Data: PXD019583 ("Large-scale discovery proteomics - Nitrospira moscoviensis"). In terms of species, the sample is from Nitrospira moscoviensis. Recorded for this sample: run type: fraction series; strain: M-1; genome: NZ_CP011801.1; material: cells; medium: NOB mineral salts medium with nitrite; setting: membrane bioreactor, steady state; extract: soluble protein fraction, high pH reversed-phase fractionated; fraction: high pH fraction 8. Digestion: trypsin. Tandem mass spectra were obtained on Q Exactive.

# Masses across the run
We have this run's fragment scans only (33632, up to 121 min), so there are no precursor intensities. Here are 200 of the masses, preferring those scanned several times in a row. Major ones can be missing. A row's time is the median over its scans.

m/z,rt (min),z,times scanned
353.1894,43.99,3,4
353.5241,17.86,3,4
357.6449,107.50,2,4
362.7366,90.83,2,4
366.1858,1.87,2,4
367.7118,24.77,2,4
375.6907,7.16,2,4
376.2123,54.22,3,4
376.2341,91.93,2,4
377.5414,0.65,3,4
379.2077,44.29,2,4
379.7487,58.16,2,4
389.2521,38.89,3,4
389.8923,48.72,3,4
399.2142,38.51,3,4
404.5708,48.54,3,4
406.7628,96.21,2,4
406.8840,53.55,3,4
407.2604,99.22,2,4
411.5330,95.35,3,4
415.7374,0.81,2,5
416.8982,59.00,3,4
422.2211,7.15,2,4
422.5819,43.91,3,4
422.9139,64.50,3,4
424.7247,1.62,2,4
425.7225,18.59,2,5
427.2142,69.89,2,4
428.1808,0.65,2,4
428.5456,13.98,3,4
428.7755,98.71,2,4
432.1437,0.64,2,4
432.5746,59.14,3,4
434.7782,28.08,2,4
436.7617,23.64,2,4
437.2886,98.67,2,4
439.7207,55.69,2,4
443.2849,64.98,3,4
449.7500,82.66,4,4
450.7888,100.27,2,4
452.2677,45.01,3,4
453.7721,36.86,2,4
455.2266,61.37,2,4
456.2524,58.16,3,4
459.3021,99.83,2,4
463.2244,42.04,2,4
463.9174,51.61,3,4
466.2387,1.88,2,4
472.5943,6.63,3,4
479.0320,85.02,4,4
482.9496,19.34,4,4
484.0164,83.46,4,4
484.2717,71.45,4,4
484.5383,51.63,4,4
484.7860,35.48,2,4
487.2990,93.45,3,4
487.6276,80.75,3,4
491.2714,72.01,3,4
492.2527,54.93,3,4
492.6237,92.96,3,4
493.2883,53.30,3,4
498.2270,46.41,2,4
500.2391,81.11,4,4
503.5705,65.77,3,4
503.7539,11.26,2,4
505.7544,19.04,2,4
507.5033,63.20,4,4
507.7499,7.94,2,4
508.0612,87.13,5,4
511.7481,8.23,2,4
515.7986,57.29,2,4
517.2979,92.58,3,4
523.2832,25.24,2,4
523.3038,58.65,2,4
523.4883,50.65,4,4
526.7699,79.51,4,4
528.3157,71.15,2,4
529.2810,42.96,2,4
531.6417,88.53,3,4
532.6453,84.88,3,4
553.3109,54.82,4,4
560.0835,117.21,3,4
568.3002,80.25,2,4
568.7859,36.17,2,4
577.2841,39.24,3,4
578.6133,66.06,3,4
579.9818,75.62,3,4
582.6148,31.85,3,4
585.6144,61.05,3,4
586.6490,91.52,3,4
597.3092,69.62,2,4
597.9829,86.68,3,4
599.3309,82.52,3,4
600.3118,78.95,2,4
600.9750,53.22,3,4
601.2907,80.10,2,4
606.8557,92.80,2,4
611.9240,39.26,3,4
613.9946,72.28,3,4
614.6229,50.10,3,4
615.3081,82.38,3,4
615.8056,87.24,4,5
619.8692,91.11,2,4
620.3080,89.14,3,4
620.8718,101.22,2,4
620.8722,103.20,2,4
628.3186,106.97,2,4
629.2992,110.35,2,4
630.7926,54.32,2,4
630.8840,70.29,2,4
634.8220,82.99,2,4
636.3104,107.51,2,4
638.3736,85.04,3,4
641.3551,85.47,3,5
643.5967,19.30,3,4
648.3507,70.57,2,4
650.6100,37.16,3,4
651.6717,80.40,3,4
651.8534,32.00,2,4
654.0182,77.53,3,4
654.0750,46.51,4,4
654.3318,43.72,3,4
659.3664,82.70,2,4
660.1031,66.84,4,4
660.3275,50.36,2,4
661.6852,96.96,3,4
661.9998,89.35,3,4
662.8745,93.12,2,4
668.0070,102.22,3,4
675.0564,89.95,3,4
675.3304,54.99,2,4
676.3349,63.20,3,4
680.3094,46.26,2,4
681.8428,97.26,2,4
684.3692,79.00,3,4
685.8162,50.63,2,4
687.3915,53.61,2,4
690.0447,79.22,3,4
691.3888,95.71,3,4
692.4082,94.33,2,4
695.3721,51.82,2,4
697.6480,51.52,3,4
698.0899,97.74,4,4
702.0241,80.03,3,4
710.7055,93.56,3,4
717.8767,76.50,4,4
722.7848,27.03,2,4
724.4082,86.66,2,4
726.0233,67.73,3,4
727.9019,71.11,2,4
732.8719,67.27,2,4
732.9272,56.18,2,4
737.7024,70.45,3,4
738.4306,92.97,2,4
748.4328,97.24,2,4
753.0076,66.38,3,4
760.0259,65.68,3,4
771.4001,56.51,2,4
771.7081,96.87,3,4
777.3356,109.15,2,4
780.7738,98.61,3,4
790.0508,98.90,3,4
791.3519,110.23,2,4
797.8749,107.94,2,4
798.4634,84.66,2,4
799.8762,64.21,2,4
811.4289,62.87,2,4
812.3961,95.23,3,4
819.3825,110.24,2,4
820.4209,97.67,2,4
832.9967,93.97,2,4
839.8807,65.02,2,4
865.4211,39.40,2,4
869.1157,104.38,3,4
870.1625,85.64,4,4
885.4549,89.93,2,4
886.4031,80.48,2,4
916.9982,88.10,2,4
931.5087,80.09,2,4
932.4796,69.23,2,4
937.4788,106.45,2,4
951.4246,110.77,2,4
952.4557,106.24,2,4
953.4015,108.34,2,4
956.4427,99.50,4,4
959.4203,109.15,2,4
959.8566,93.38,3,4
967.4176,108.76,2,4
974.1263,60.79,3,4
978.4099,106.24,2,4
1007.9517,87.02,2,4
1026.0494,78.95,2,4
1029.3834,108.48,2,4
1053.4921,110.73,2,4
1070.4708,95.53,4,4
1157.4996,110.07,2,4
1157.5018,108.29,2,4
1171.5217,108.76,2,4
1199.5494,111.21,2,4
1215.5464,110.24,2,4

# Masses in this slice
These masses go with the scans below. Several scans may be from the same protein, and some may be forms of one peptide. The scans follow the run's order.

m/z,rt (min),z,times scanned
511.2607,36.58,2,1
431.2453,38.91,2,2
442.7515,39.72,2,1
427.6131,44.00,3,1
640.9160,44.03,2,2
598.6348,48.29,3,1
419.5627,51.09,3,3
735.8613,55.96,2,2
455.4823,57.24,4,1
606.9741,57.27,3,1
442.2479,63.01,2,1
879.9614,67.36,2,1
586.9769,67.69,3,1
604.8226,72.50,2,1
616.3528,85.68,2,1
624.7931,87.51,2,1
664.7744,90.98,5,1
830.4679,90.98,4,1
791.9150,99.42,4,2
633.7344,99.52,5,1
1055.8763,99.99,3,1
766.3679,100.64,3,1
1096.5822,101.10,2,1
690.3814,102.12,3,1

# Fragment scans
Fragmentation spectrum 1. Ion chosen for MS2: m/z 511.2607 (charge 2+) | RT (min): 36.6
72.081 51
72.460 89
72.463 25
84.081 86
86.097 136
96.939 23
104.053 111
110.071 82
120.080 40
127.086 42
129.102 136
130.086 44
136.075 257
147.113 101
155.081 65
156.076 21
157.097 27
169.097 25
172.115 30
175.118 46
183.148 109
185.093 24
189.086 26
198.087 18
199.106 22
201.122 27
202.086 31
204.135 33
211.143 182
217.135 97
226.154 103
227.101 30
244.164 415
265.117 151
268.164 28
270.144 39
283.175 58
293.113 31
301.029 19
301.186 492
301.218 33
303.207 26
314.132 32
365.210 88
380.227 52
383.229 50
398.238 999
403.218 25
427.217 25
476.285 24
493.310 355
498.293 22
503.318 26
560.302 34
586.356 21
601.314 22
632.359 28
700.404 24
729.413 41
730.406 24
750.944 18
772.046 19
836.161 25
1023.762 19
Best hit: YEPESLVGK - high, 99%
Protein: Methionine--tRNA ligase (metG, A0A0K2GGT8)
Marked peaks: 136.08 is imm Y | 265.12 is a_2 | 129.10 is y_1-18 | 86.10 is imm L/I | 147.11 is y_1 | 365.21 is y_7(2+) | 84.08 is imm K-17 | 72.08 is imm V | 130.09 is y_1-17 | 729.41 is y_7 | 204.14 is y_2 | 293.11 is b_2 | 632.36 is y_6 | 503.32 is y_5

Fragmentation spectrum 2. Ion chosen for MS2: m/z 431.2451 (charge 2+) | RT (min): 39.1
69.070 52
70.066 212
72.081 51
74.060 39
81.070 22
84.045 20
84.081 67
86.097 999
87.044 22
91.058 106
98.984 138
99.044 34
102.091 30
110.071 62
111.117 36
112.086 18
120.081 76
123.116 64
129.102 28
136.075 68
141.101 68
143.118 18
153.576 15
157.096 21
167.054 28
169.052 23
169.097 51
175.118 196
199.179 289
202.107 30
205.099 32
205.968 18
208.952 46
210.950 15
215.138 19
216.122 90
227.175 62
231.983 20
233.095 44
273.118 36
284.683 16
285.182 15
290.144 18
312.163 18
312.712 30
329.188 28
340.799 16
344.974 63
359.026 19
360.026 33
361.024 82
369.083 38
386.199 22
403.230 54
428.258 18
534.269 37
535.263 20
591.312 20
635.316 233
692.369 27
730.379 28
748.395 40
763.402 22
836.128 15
Best hit: ILTMIDR - high, 99%
Protein: Methionine--tRNA ligase (metG, A0A0K2GGT8)
Marked peaks: 86.10 is imm L/I | 199.18 is a_2 | 635.32 is y_5 | 175.12 is y_1 | 227.18 is b_2 | 403.23 is y_3 | 233.10 is internal TM | 748.40 is y_6 | 74.06 is imm T | 534.27 is y_4 | 273.12 is y_2-17 | 205.10 is internal TM-28 | 386.20 is y_3-17 | 215.14 is internal LT | 112.09 is imm R-17 | 290.14 is y_2

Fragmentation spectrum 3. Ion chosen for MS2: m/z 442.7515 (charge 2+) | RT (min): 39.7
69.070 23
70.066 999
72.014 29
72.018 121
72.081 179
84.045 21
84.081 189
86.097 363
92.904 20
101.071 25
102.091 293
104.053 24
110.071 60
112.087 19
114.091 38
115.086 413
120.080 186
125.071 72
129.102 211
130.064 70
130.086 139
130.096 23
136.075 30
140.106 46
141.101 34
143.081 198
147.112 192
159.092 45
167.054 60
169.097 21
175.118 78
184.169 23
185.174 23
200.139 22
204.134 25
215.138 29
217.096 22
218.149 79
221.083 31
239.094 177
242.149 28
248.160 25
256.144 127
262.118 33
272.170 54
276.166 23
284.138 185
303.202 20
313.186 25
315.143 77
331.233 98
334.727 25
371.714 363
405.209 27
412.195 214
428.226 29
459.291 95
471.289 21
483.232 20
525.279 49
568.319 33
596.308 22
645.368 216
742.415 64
Best hit: AAPWQLAK - high, 99%
Protein: Methionine--tRNA ligase (metG, A0A0K2GGT8)
Marked peaks: 70.07 is imm P | 115.09 is a_2 | 371.71 is y_6(2+) | 86.10 is imm L/I | 645.37 is y_5 | 412.20 is internal PWQ | 129.10 is y_1-18 | 143.08 is b_2 | 147.11 is y_1 | 84.08 is imm K-17 | 284.14 is internal PW | 130.09 is y_1-17 | 256.14 is internal PW-28 | 331.23 is y_3 | 459.29 is y_4 | 218.15 is y_2 | 315.14 is internal WQ | 125.07 is b_2-18 | 742.42 is y_6 | 525.28 is internal PWQL | 159.09 is imm W | 141.10 is internal AP-28 | 428.23 is internal WQL | 242.15 is internal QL | 313.19 is internal QLA | 101.07 is imm Q | 200.14 is y_2-18 | 84.05 is imm Q-17 | 169.10 is internal AP | 483.23 is internal APWQ

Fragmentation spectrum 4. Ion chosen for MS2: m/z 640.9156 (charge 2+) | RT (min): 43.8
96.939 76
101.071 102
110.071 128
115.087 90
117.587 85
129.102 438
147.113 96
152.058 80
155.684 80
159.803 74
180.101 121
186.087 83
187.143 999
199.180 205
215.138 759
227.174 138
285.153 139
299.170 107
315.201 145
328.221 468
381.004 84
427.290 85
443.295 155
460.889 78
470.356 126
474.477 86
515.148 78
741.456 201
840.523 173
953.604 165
Best hit: TIIIVANLKPAK - high, 99%
Protein: Methionine--tRNA ligase (metG, A0A0K2GGT8)
Marked peaks: 187.14 is a_2 | 215.14 is b_2 | 328.22 is b_3 | 129.10 is y_1-18 | 199.18 is internal II-28 | 741.46 is y_7 | 840.52 is y_8 | 953.60 is y_9 | 443.30 is y_4 | 315.20 is y_3 | 285.15 is internal VAN | 227.17 is internal II | 299.17 is internal ANL | 147.11 is y_1 | 186.09 is internal AN

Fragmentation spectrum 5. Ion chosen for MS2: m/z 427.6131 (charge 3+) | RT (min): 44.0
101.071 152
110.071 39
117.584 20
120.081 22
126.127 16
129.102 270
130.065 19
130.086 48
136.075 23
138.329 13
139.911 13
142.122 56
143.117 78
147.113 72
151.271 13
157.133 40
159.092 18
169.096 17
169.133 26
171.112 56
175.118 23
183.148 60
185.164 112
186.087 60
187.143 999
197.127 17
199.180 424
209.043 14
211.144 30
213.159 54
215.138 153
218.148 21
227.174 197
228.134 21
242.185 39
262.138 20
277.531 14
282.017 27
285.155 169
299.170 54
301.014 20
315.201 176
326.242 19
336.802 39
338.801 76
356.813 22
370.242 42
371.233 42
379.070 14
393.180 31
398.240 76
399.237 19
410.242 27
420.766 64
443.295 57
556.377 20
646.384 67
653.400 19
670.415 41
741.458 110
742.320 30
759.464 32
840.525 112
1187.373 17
The same neutral mass as scan 4, at another charge and at about the same time. Recurring here: that scan's b_2, y_1, y_3, y_4, y_7 and y_8.
Best hit: TIIIVANLKPAK - high, 99%
Protein: Methionine--tRNA ligase (metG, A0A0K2GGT8)
Marked peaks: 187.14 is a_2 | 199.18 is internal II-28 | 129.10 is y_1-18 | 227.17 is internal II | 315.20 is y_3 | 285.16 is internal VAN | 215.14 is b_2 | 840.53 is y_8 | 185.16 is internal IV-28 | 741.46 is y_7 | 143.12 is internal VA-28 | 398.24 is internal IVAN | 147.11 is y_1 | 420.77 is y_8(2+) | 186.09 is internal AN | 443.30 is y_4 | 171.11 is internal VA | 213.16 is internal IV | 299.17 is internal ANL | 130.09 is y_1-17 | 371.23 is y_7(2+) | 670.42 is y_6 | 242.19 is internal LK | 228.13 is internal NL | 218.15 is y_2 | 556.38 is y_5 | 326.24 is internal IIV | 653.40 is y_6-17 | 197.13 is b_2-18 | 169.10 is internal PA

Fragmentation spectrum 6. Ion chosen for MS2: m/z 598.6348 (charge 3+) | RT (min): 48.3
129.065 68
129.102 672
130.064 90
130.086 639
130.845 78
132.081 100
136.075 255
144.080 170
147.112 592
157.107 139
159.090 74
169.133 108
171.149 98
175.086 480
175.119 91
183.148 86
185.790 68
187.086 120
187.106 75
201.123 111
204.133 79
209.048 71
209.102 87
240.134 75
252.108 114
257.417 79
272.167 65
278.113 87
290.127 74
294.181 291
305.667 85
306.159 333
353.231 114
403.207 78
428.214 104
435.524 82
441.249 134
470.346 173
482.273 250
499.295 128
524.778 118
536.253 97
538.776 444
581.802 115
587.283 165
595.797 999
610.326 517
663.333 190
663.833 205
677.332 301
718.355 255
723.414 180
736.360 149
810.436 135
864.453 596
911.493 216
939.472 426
Best hit: RPVEQLSEHNYFFK - high, 99%
Protein: Methionine--tRNA ligase (metG, A0A0K2GGT8)
Marked peaks: 595.80 is b_10(2+) | 129.10 is y_1-18 | 130.09 is y_1-17 | 147.11 is y_1 | 610.33 is b_5 | 538.78 is b_9(2+) | 939.47 is b_8 | 677.33 is b_11(2+) | 294.18 is y_2 | 136.08 is imm Y | 718.36 is y_5 | 482.27 is b_4 | 911.49 is a_8 | 723.41 is b_6 | 587.28 is y_4-17 | 810.44 is b_7 | 441.25 is y_3 | 252.11 is internal HN | 353.23 is b_3 | 201.12 is internal LS | 428.21 is y_6(2+) | 536.25 is y_8(2+) | 278.11 is internal NY | 305.67 is b_5(2+)

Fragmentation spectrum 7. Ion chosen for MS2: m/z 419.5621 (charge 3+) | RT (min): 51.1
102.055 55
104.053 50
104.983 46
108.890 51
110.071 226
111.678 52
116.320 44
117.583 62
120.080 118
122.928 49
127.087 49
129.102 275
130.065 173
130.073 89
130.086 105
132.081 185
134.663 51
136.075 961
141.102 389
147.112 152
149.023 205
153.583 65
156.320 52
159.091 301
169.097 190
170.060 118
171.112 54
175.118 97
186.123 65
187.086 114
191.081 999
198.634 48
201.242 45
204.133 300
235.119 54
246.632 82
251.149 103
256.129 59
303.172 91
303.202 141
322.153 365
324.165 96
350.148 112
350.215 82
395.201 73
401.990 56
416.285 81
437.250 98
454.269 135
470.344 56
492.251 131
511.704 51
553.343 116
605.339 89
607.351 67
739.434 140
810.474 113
Best hit: YWPASVHLVGK - high, 99%
Protein: Methionine--tRNA ligase (metG, A0A0K2GGT8)
Marked peaks: 136.08 is imm Y | 322.15 is a_2 | 159.09 is imm W | 204.13 is y_2 | 129.10 is y_1-18 | 110.07 is imm H | 147.11 is y_1 | 303.20 is y_3 | 454.27 is y_9(2+) | 492.25 is internal PASVH | 553.34 is y_5 | 810.47 is y_8 | 350.15 is b_2 | 130.09 is y_1-17 | 437.25 is internal SVHL | 324.17 is internal SVH | 605.34 is internal PASVHL | 350.22 is internal VHL | 416.29 is y_4 | 395.20 is internal ASVH | 186.12 is y_2-18 | 256.13 is internal PAS

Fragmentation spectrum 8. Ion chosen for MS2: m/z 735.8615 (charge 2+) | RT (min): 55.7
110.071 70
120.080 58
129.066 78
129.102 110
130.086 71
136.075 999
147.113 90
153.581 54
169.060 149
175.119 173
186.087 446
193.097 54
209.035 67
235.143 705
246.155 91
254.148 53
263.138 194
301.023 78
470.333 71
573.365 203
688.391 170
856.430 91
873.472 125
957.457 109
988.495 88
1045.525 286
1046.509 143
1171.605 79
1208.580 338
Best hit: YVYGDNADTLIAR - high, 99%
Protein: DUF481 domain-containing protein (NITMOv2_0200, A0A0K2G6T4)
Marked peaks: 136.08 is imm Y | 235.14 is a_2 | 186.09 is internal NA | 1208.58 is y_11 | 1045.53 is y_10 | 573.37 is y_5 | 263.14 is b_2 | 175.12 is y_1 | 688.39 is y_6 | 873.47 is y_8 | 246.16 is y_2 | 856.43 is y_8-17 | 988.50 is y_9

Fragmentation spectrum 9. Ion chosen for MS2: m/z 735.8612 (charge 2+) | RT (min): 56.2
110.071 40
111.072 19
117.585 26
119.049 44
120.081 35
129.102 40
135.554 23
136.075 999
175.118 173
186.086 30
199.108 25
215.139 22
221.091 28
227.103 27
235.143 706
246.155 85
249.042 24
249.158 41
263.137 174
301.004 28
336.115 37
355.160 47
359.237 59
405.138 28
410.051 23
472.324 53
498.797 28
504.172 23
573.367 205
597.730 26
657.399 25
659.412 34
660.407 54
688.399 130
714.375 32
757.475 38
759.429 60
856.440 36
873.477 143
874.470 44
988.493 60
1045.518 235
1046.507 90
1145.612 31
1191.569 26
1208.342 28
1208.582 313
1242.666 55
Same precursor as scan 8 and at about the same time. Shared peaks include that scan's y_1, y_2, y_5, y_6, y_8, y_9, y_10 and y_11.
Best hit: YVYGDNADTLIAR - high, 99%
Protein: DUF481 domain-containing protein (NITMOv2_0200, A0A0K2G6T4)
Marked peaks: 136.08 is imm Y | 235.14 is a_2 | 1208.58 is y_11 | 1045.52 is y_10 | 573.37 is y_5 | 263.14 is b_2 | 175.12 is y_1 | 873.48 is y_8 | 688.40 is y_6 | 246.16 is y_2 | 759.43 is y_7 | 988.49 is y_9 | 359.24 is y_3 | 472.32 is y_4 | 336.12 is internal YGD | 856.44 is y_8-17 | 186.09 is internal NA | 221.09 is internal YG | 1191.57 is y_11-17 | 215.14 is internal TL

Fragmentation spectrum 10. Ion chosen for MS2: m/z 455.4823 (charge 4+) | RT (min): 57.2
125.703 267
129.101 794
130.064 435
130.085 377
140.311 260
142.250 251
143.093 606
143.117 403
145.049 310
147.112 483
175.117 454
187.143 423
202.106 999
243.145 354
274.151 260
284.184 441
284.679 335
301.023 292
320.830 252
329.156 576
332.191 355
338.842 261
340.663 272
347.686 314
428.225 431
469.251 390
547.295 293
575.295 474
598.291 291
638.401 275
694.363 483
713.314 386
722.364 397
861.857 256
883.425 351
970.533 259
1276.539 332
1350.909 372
Best hit: GRDVFFLTGLDEHGQK - high, 99%
Protein: Methionine--tRNA ligase (metG, A0A0K2GGT8)
Marked peaks: 129.10 is y_1-18 | 329.16 is b_3 | 147.11 is y_1 | 694.36 is a_6 | 575.30 is b_5 | 428.23 is b_4 | 722.36 is b_6 | 469.25 is y_4 | 713.31 is y_6 | 130.09 is y_1-17 | 332.19 is y_3 | 883.43 is y_8 | 547.30 is a_5 | 598.29 is y_5

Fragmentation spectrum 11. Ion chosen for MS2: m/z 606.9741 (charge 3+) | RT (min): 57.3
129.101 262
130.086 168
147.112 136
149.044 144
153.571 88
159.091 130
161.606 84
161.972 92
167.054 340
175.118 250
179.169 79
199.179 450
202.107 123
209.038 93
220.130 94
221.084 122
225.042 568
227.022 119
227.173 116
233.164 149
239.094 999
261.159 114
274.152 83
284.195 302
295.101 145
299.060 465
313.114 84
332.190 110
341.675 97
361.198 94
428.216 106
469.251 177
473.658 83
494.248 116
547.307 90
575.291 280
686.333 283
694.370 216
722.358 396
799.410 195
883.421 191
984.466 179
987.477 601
The same neutral mass as scan 10, at another charge and at about the same time. The peaks in common include that scan's b_4, b_5, b_6, y_1, y_3, y_4 and y_8.
Best hit: GRDVFFLTGLDEHGQK - fairly high, 90%
Protein: Methionine--tRNA ligase (metG, A0A0K2GGT8)
Marked peaks: 722.36 is b_6 | 575.29 is b_5 | 129.10 is y_1-18 | 883.42 is y_8 | 984.47 is y_9 | 469.25 is y_4 | 130.09 is y_1-17 | 147.11 is y_1 | 332.19 is y_3 | 428.22 is b_4

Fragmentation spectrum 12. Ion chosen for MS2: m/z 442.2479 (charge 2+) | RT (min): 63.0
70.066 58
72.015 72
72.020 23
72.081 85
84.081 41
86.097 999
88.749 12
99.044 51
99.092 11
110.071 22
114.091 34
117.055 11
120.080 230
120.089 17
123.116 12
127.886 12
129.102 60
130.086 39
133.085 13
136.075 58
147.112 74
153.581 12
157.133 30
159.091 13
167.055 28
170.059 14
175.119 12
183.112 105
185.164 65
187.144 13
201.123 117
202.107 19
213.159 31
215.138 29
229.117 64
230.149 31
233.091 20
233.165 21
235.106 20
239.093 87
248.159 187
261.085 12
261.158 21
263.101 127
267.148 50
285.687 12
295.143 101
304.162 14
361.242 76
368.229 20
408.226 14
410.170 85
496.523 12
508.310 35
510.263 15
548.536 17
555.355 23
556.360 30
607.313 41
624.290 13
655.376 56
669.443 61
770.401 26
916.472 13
Best hit: LDFFITK - high, 99%
Protein: DUF481 domain-containing protein (NITMOv2_0200, A0A0K2G6T4)
Marked peaks: 86.10 is imm L/I | 120.08 is imm F | 248.16 is y_2 | 263.10 is internal DF | 201.12 is a_2 | 295.14 is internal FF | 410.17 is internal DFF | 361.24 is y_3 | 147.11 is y_1 | 229.12 is b_2 | 129.10 is y_1-18 | 655.38 is y_5 | 267.15 is internal FF-28 | 84.08 is imm K-17 | 130.09 is y_1-17 | 508.31 is y_4 | 230.15 is y_2-18 | 215.14 is internal IT | 770.40 is y_6 | 261.16 is internal FI | 233.17 is internal FI-28 | 235.11 is internal DF-28 | 408.23 is internal FFI | 187.14 is internal IT-28

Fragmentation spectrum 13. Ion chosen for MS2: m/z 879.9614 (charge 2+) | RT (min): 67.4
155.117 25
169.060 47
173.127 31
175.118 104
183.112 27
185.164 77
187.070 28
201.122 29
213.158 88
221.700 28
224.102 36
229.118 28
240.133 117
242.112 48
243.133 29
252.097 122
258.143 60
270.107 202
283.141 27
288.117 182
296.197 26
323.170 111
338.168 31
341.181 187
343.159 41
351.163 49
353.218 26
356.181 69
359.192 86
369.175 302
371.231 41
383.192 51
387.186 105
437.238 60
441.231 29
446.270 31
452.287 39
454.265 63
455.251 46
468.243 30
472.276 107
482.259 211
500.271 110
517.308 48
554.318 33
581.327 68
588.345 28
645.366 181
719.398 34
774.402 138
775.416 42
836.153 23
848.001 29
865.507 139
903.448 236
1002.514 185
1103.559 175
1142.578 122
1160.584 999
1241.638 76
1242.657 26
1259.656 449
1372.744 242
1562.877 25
Best hit: EGTVLVGTVEEGAAGTLR - high, 99%
Protein: DUF481 domain-containing protein (NITMOv2_0200, A0A0K2G6T4)
Marked peaks: 1160.58 is y_12 | 1259.66 is y_13 | 369.18 is b_4-18 | 1372.74 is y_14 | 903.45 is y_9 | 482.26 is b_5-18 | 270.11 is b_3-18 | 1002.51 is y_10 | 288.12 is b_3 | 645.37 is y_7 | 1103.56 is y_11 | 774.40 is y_8 | 1142.58 is y_12-18 | 240.13 is internal GTV-18 | 500.27 is b_5 | 472.28 is a_5 | 387.19 is b_4 | 175.12 is y_1 | 213.16 is internal VL | 359.19 is a_4 | 185.16 is internal VL-28 | 1241.64 is y_13-18 | 581.33 is b_6-18 | 258.14 is internal GTV | 517.31 is y_5 | 169.06 is b_2-18 | 446.27 is y_4 | 173.13 is internal TV-28 | 201.12 is internal TV | 229.12 is internal VE | 588.35 is y_6 | 187.07 is b_2 | 183.11 is internal TV-18

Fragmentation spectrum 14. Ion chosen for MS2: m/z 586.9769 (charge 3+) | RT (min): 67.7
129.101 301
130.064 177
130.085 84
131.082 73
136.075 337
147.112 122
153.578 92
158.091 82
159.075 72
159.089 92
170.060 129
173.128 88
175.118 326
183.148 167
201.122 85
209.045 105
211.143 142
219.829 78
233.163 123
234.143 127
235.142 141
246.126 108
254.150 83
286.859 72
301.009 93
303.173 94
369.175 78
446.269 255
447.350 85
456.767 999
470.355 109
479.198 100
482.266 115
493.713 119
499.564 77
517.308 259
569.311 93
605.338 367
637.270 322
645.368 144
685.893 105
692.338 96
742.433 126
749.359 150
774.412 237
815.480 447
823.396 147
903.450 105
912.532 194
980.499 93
The same neutral mass as scan 13, in a different charge state and at about the same time. Recurring here: scan 13's y_1, y_4, y_5, y_7, y_8 and y_9.
Best hit: EGTVLVGTVEEGAAGTLR - fairly high, 90%
Protein: DUF481 domain-containing protein (NITMOv2_0200, A0A0K2G6T4)
Marked peaks: 175.12 is y_1 | 517.31 is y_5 | 446.27 is y_4 | 774.41 is y_8 | 645.37 is y_7 | 482.27 is b_5-18 | 903.45 is y_9 | 158.09 is y_1-17 | 369.18 is b_4-18 | 159.08 is a_2

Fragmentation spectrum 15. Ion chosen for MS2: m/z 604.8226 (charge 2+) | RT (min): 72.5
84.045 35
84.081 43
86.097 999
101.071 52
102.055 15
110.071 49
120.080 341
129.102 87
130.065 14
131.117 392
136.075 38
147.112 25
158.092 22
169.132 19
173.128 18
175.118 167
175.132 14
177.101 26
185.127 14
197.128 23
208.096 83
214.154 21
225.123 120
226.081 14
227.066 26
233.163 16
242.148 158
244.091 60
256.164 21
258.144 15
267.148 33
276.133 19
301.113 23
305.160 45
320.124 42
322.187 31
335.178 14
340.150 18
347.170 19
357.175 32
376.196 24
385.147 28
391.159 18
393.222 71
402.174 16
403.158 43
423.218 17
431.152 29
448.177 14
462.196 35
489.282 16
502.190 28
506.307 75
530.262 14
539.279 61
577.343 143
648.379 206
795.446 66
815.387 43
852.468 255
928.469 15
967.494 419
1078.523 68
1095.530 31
Best hit: LQDGFAALAFR - high, 99%
Protein: Methionine--tRNA ligase (metG, A0A0K2GGT8)
Marked peaks: 86.10 is imm L/I | 967.49 is y_9 | 120.08 is imm F | 852.47 is y_8 | 648.38 is y_6 | 175.12 is y_1 | 242.15 is b_2 | 577.34 is y_5 | 225.12 is b_2-17 | 506.31 is y_4 | 393.22 is y_3 | 1078.52 is y_10-17 | 795.45 is y_7 | 539.28 is y_10-18(2+) | 244.09 is internal QD | 101.07 is imm Q | 305.16 is y_2-17 | 320.12 is internal DGF | 84.05 is imm Q-17 | 357.18 is b_3 | 322.19 is y_2 | 376.20 is y_3-17 | 301.11 is internal QDG | 158.09 is y_1-17 | 256.16 is internal AAL | 214.15 is a_2 | 276.13 is internal GFA | 347.17 is internal GFAA | 391.16 is internal DGFA | 340.15 is b_3-17 | 489.28 is y_4-17 | 185.13 is internal AL | 448.18 is internal QDGF

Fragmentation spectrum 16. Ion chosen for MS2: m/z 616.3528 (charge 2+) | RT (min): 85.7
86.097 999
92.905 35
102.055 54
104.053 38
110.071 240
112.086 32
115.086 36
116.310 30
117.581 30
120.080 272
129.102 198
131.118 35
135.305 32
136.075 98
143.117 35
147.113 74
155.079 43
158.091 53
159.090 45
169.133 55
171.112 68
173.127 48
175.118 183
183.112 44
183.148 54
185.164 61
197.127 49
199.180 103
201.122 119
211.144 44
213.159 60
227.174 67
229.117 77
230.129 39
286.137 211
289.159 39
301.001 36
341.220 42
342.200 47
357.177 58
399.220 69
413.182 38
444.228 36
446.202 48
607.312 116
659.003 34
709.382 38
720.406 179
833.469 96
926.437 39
Best hit: IGDLLIVEFGR - high, 99%
Protein: Zorya protein ZorC EH domain-containing protein (NITMOv2_3344, A0A0K2GGI5)
Marked peaks: 86.10 is imm L/I | 120.08 is imm F | 286.14 is b_3 | 175.12 is y_1 | 720.41 is y_6 | 201.12 is internal DL-28 | 607.31 is y_5 | 199.18 is internal LL-28 | 833.47 is y_7 | 229.12 is internal DL | 399.22 is b_4 | 171.11 is b_2 | 227.17 is internal LL | 185.16 is internal IV-28 | 213.16 is internal IV | 102.06 is imm E | 158.09 is y_1-17 | 342.20 is internal DLL | 143.12 is a_2 | 112.09 is imm R-17

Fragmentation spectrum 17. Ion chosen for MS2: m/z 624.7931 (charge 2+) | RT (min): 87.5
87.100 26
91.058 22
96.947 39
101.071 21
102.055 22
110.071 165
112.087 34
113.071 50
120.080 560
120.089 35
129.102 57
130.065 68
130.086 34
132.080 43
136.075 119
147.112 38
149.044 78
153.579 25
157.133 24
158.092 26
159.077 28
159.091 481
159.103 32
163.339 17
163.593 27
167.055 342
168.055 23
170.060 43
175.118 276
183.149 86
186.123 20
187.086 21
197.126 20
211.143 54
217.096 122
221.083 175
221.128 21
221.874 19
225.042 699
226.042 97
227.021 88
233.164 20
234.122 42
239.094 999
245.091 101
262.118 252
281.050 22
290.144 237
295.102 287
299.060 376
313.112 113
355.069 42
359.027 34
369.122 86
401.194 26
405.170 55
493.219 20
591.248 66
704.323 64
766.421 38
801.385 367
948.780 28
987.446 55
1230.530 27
Best hit: FNWPLWDDR - high, 99%
Protein: DUF481 domain-containing protein (NITMOv2_0200, A0A0K2G6T4)
Marked peaks: 120.08 is imm F | 159.09 is imm W | 801.39 is y_6 | 175.12 is y_1 | 262.12 is b_2 | 290.14 is y_2 | 245.09 is b_2-17 | 591.25 is y_4 | 704.32 is y_5 | 987.45 is y_7 | 405.17 is y_3 | 234.12 is a_2 | 112.09 is imm R-17 | 401.19 is y_6(2+) | 158.09 is y_1-17

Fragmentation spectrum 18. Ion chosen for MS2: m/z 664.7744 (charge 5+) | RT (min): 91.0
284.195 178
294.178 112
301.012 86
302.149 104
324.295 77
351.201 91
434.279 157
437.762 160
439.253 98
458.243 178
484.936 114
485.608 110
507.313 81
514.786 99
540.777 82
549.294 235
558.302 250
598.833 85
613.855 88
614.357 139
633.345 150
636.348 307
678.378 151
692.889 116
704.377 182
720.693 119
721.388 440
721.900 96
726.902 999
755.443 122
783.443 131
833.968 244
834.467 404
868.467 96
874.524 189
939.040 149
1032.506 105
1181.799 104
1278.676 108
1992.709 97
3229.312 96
Best hit: ERPHLAPNLSVGLGPITLPEMIDRPQLVVR via the M+2 peak - fairly high, 90%
Protein: ABC-type transport auxiliary lipoprotein component domain-containing protein (NITMOv2_0079, A0A0K2G6C7)
Marked peaks: 726.90 is y_12(2+) | 834.47 is y_14(2+)+i | 636.35 is b_12(2+) | 558.30 is b_10(2+) | 833.97 is y_14(2+) | 549.29 is b_10-18(2+) | 704.38 is b_6 | 458.24 is b_8(2+) | 434.28 is y_7(2+) | 678.38 is y_11(2+) | 633.35 is b_5 | 939.04 is y_16(2+) | 614.36 is y_10(2+)+i | 783.44 is y_13(2+) | 692.89 is b_13(2+) | 484.94 is y_12(3+) | 514.79 is b_9(2+) | 868.47 is b_17-17(2+) | 613.86 is y_10(2+) | 598.83 is b_11-18(2+)

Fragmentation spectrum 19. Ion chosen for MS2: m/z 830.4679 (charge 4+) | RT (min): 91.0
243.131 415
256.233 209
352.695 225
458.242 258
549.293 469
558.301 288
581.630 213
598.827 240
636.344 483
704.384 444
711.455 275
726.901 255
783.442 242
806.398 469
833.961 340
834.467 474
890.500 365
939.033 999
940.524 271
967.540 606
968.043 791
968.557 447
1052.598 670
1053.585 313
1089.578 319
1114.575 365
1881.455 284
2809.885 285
Best hit: ERPHLAPNLSVGLGPITLPEMIDRPQLVVR via the M+1 peak - fairly high, 90%
Protein: ABC-type transport auxiliary lipoprotein component domain-containing protein (NITMOv2_0079, A0A0K2G6C7)
Marked peaks: 939.03 is y_16(2+) | 968.04 is y_17(2+)+i | 1052.60 is y_19(2+) | 967.54 is y_17(2+) | 636.34 is b_12(2+) | 834.47 is y_14(2+)+i | 549.29 is b_10-18(2+) | 704.38 is b_6 | 890.50 is y_15(2+) | 833.96 is y_14(2+) | 558.30 is b_10(2+) | 711.46 is y_6 | 458.24 is b_8(2+) | 726.90 is y_12(2+) | 783.44 is y_13(2+) | 598.83 is b_11-18(2+) | 352.70 is b_6(2+)

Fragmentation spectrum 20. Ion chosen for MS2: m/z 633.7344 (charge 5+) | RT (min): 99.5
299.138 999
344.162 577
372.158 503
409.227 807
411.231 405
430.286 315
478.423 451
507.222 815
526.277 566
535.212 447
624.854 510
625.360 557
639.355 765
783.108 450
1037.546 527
Best hit: FAHGIIPESGDPAVPALEAAIAQTAQSLPHR - low, 60%; something unlisted - low, 40%
Protein: Methionine--tRNA ligase (metG, A0A0K2GGT8), if the peptide is right
Marked peaks: 409.23 is y_3 | 639.36 is b_6 | 526.28 is b_5 | 1037.55 is y_9

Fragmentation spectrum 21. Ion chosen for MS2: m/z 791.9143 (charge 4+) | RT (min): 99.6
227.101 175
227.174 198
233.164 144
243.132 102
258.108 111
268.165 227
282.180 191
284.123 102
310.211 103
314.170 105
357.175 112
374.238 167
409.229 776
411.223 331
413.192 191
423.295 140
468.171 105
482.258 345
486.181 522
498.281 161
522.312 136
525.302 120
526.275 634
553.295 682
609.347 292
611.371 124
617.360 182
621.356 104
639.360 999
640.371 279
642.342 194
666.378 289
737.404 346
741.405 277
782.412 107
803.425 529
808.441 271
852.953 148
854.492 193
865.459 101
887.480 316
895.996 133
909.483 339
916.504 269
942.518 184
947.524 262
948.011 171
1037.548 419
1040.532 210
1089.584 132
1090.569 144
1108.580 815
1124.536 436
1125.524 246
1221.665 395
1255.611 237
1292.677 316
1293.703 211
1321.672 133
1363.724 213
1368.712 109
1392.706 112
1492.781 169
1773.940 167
Best hit: FAHGIIPESGDPAVPALEAAIAQTAQSLPHR - high, 99%
Protein: Methionine--tRNA ligase (metG, A0A0K2GGT8)
Marked peaks: 639.36 is b_6 | 1108.58 is y_10 | 409.23 is y_3 | 553.30 is internal PALEAA | 526.28 is b_5 | 803.43 is y_15(2+) | 486.18 is internal PESGD | 1124.54 is b_11 | 1037.55 is y_9 | 1221.67 is y_11 | 737.40 is y_6 | 482.26 is internal PALEA | 909.48 is y_8 | 411.22 is internal PALE | 887.48 is y_17(2+) | 609.35 is y_5 | 808.44 is y_7 | 268.17 is internal PAV | 1363.72 is y_13 | 227.17 is internal II | 282.18 is internal PAL | 413.19 is b_4 | 227.10 is internal PE | 1492.78 is y_14 | 1773.94 is y_17 | 498.28 is a_5 | 1090.57 is y_10-18 | 522.31 is y_4 | 314.17 is internal ALE | 621.36 is b_6-18 | 284.12 is internal DPA | 243.13 is internal LE | 865.46 is b_8

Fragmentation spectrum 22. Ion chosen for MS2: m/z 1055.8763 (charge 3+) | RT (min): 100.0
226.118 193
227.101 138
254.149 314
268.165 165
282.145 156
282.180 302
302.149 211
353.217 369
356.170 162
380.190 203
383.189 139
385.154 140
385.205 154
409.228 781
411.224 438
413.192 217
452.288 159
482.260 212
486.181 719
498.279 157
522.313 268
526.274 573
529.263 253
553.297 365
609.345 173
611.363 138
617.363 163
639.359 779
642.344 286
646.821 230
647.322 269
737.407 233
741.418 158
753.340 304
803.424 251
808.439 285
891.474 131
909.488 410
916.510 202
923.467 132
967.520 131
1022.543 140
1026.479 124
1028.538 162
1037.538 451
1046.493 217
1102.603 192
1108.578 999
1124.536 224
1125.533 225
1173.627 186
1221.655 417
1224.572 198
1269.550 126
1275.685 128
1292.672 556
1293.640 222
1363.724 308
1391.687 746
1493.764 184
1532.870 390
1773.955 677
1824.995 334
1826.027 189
Best hit: FAHGIIPESGDPAVPALEAAIAQTAQSLPHR via the M+1 peak - fairly high, 90%
Protein: Methionine--tRNA ligase (metG, A0A0K2GGT8)
Marked peaks: 1108.58 is y_10 | 409.23 is y_3 | 639.36 is b_6 | 1391.69 is b_14 | 486.18 is internal PESGD | 1773.96 is y_17 | 526.27 is b_5 | 1037.54 is y_9 | 411.22 is internal PALE | 1221.66 is y_11 | 909.49 is y_8 | 553.30 is internal PALEAA | 1363.72 is y_13 | 282.18 is internal PAL | 808.44 is y_7 | 647.32 is b_13(2+)+i | 522.31 is y_4 | 803.42 is y_15(2+) | 737.41 is y_6 | 646.82 is b_13(2+) | 1125.53 is b_11+i | 1124.54 is b_11 | 413.19 is b_4 | 482.26 is internal PALEA | 609.35 is y_5 | 268.17 is internal PAV | 356.17 is b_3 | 498.28 is a_5 | 385.21 is internal ALEA | 383.19 is internal DPAV | 611.36 is a_6 | 227.10 is internal PE | 891.47 is y_8-18 | 1275.69 is y_12-17

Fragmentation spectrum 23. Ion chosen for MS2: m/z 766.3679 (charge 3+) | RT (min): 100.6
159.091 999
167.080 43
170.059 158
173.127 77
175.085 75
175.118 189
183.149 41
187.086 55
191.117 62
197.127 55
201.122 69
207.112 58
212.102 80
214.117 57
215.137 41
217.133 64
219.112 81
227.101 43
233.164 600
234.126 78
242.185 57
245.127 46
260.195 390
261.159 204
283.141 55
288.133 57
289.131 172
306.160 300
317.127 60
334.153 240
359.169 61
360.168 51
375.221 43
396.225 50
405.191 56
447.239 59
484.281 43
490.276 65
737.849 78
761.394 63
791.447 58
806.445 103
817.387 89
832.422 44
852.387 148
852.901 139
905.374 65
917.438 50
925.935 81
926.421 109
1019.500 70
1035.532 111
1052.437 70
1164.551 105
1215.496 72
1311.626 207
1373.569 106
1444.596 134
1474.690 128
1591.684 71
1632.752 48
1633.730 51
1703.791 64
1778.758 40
Best hit: LFWFASAYFENDRFQDLK - high, 99%
Protein: DUF481 domain-containing protein (NITMOv2_0200, A0A0K2G6T4)
Marked peaks: 159.09 is imm W | 233.16 is a_2 | 260.20 is y_2 | 306.16 is internal FW-28 | 334.15 is internal FW | 1311.63 is y_10 | 261.16 is b_2 | 852.39 is y_14(2+) | 1474.69 is y_11 | 1035.53 is y_8 | 1164.55 is y_9 | 806.45 is y_6 | 219.11 is internal FA | 925.94 is y_15(2+) | 737.85 is y_11(2+) | 1703.79 is y_14 | 191.12 is internal FA-28 | 447.24 is b_3 | 242.19 is y_2-18 | 405.19 is internal WFA | 1632.75 is y_13 | 375.22 is y_3

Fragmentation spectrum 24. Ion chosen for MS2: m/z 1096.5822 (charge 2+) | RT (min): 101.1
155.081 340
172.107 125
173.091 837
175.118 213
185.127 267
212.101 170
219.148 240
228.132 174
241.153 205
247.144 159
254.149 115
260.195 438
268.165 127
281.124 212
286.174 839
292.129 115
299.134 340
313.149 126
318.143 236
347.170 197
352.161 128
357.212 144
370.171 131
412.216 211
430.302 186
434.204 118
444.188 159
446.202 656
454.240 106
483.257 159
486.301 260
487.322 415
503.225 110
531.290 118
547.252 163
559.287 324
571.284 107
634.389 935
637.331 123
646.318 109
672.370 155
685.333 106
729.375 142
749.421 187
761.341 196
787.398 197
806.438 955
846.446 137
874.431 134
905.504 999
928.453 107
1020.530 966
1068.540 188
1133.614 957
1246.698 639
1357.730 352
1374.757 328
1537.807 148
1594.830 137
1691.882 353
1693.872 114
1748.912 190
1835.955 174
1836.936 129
Best hit: TALASGPGYQIIDVGDFGGILK - high, 99%
Protein: DUF481 domain-containing protein (NITMOv2_0200, A0A0K2G6T4)
Marked peaks: 905.50 is y_9 | 1020.53 is y_10 | 1133.61 is y_11 | 806.44 is y_8 | 634.39 is y_6 | 286.17 is b_3 | 173.09 is b_2 | 446.20 is internal PGYQ | 1246.70 is y_12 | 260.20 is y_2 | 487.32 is y_5 | 1691.88 is y_16 | 1357.73 is y_13-17 | 155.08 is b_2-18 | 299.13 is internal SGPG | 1374.76 is y_13 | 559.29 is internal PGYQI | 185.13 is internal AL | 318.14 is internal PGY | 1748.91 is y_17 | 749.42 is y_7 | 430.30 is y_4 | 228.13 is internal GGI | 1835.96 is y_18 | 212.10 is internal GPG | 483.26 is b_6-18 | 672.37 is internal PGYQII | 1537.81 is y_14 | 357.21 is b_4 | 846.45 is y_16(2+) | 1594.83 is y_15 | 268.17 is b_3-18 | 313.15 is internal ASGP | 637.33 is b_8-18 | 292.13 is internal YQ | 928.45 is b_10-18

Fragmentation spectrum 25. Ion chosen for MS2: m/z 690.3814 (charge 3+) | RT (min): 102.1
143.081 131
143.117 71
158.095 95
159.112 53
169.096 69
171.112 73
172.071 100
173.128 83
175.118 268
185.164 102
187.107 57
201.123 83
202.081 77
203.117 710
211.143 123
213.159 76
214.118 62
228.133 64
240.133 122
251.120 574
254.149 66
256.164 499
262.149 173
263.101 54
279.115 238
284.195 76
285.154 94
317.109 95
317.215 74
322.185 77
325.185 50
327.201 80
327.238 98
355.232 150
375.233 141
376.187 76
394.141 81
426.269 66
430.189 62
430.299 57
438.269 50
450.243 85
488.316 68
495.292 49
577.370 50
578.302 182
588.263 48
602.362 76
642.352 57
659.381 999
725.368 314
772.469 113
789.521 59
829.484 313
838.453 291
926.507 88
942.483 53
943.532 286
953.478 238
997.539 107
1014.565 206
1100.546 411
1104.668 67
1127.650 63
Best hit: AALVASINSDLANGIGNLLSR - high, 99%
Protein: Methionine--tRNA ligase (metG, A0A0K2GGT8)
Marked peaks: 659.38 is y_6 | 256.16 is b_3 | 829.48 is y_8 | 943.53 is y_9 | 175.12 is y_1 | 1014.57 is y_10 | 262.15 is y_2 | 355.23 is b_4 | 375.23 is y_3 | 143.08 is b_2 | 772.47 is y_7 | 997.54 is y_10-17 | 185.16 is internal LV-28 | 172.07 is internal NG | 327.24 is a_4 | 317.11 is internal NSD | 285.15 is internal NGI | 926.51 is y_9-17 | 201.12 is internal SI | 173.13 is internal SI-28 | 202.08 is internal NS | 213.16 is internal LV | 284.20 is internal ALV | 602.36 is y_5 | 171.11 is internal VA | 143.12 is internal VA-28 | 488.32 is y_4 | 426.27 is b_5 | 228.13 is internal IN | 1127.65 is y_11 | 430.19 is internal INSD | 642.35 is y_6-17 | 942.48 is b_10 | 495.29 is b_6-18

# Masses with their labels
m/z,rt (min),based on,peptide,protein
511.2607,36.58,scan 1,YEPESLVGK,metG
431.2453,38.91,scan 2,ILTMIDR,metG
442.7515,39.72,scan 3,AAPWQLAK,metG
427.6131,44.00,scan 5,TIIIVANLKPAK,metG
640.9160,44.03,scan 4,TIIIVANLKPAK,metG
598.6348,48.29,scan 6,RPVEQLSEHNYFFK,metG
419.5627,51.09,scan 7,YWPASVHLVGK,metG
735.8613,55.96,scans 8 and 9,YVYGDNADTLIAR,DUF481 domain-containing protein (A0A0K2G6T4)
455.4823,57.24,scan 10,GRDVFFLTGLDEHGQK,metG
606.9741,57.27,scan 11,GRDVFFLTGLDEHGQK,metG
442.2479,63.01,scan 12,LDFFITK,DUF481 domain-containing protein (A0A0K2G6T4)
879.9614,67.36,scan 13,EGTVLVGTVEEGAAGTLR,DUF481 domain-containing protein (A0A0K2G6T4)
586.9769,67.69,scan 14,EGTVLVGTVEEGAAGTLR,DUF481 domain-containing protein (A0A0K2G6T4)
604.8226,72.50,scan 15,LQDGFAALAFR,metG
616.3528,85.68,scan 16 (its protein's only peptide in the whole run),IGDLLIVEFGR,Zorya protein ZorC EH domain-containing protein (A0A0K2GGI5) (rests on one peptide)
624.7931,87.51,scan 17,FNWPLWDDR,DUF481 domain-containing protein (A0A0K2G6T4)
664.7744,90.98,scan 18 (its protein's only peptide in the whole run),ERPHLAPNLSVGLGPITLPEMIDRPQLVVR via the M+2 peak,ABC-type transport auxiliary lipoprotein component domain-containing protein (A0A0K2G6C7) (rests on one peptide)
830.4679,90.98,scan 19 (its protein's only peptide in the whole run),ERPHLAPNLSVGLGPITLPEMIDRPQLVVR via the M+1 peak,ABC-type transport auxiliary lipoprotein component domain-containing protein (A0A0K2G6C7) (rests on one peptide)
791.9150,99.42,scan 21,FAHGIIPESGDPAVPALEAAIAQTAQSLPHR,metG
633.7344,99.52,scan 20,FAHGIIPESGDPAVPALEAAIAQTAQSLPHR (uncertain),"metG, if the peptide is right"
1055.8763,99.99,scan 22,FAHGIIPESGDPAVPALEAAIAQTAQSLPHR via the M+1 peak,metG
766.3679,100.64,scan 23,LFWFASAYFENDRFQDLK,DUF481 domain-containing protein (A0A0K2G6T4)
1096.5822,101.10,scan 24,TALASGPGYQIIDVGDFGGILK,DUF481 domain-containing protein (A0A0K2G6T4)
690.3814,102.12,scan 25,AALVASINSDLANGIGNLLSR,metG

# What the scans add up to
- Scans 1, 2, 3, 4, 5, 6, 7, 10, 11, 15, 21, 22 and 25: 10 peptides of Methionine--tRNA ligase (metG, A0A0K2GGT8). These scans cover residues 42-57, 151-164, 253-263, 342-411, 431-438 and 607-627 of its 662 residues. Scan 20 may belong here too.
- Scans 8, 9, 12, 13, 14, 17, 23 and 24: 6 peptides of DUF481 domain-containing protein (NITMOv2_0200, A0A0K2G6T4). These scans cover residues 83-100, 171-183, 191-197, 199-216, 219-240 and 274-282 of its 356 residues.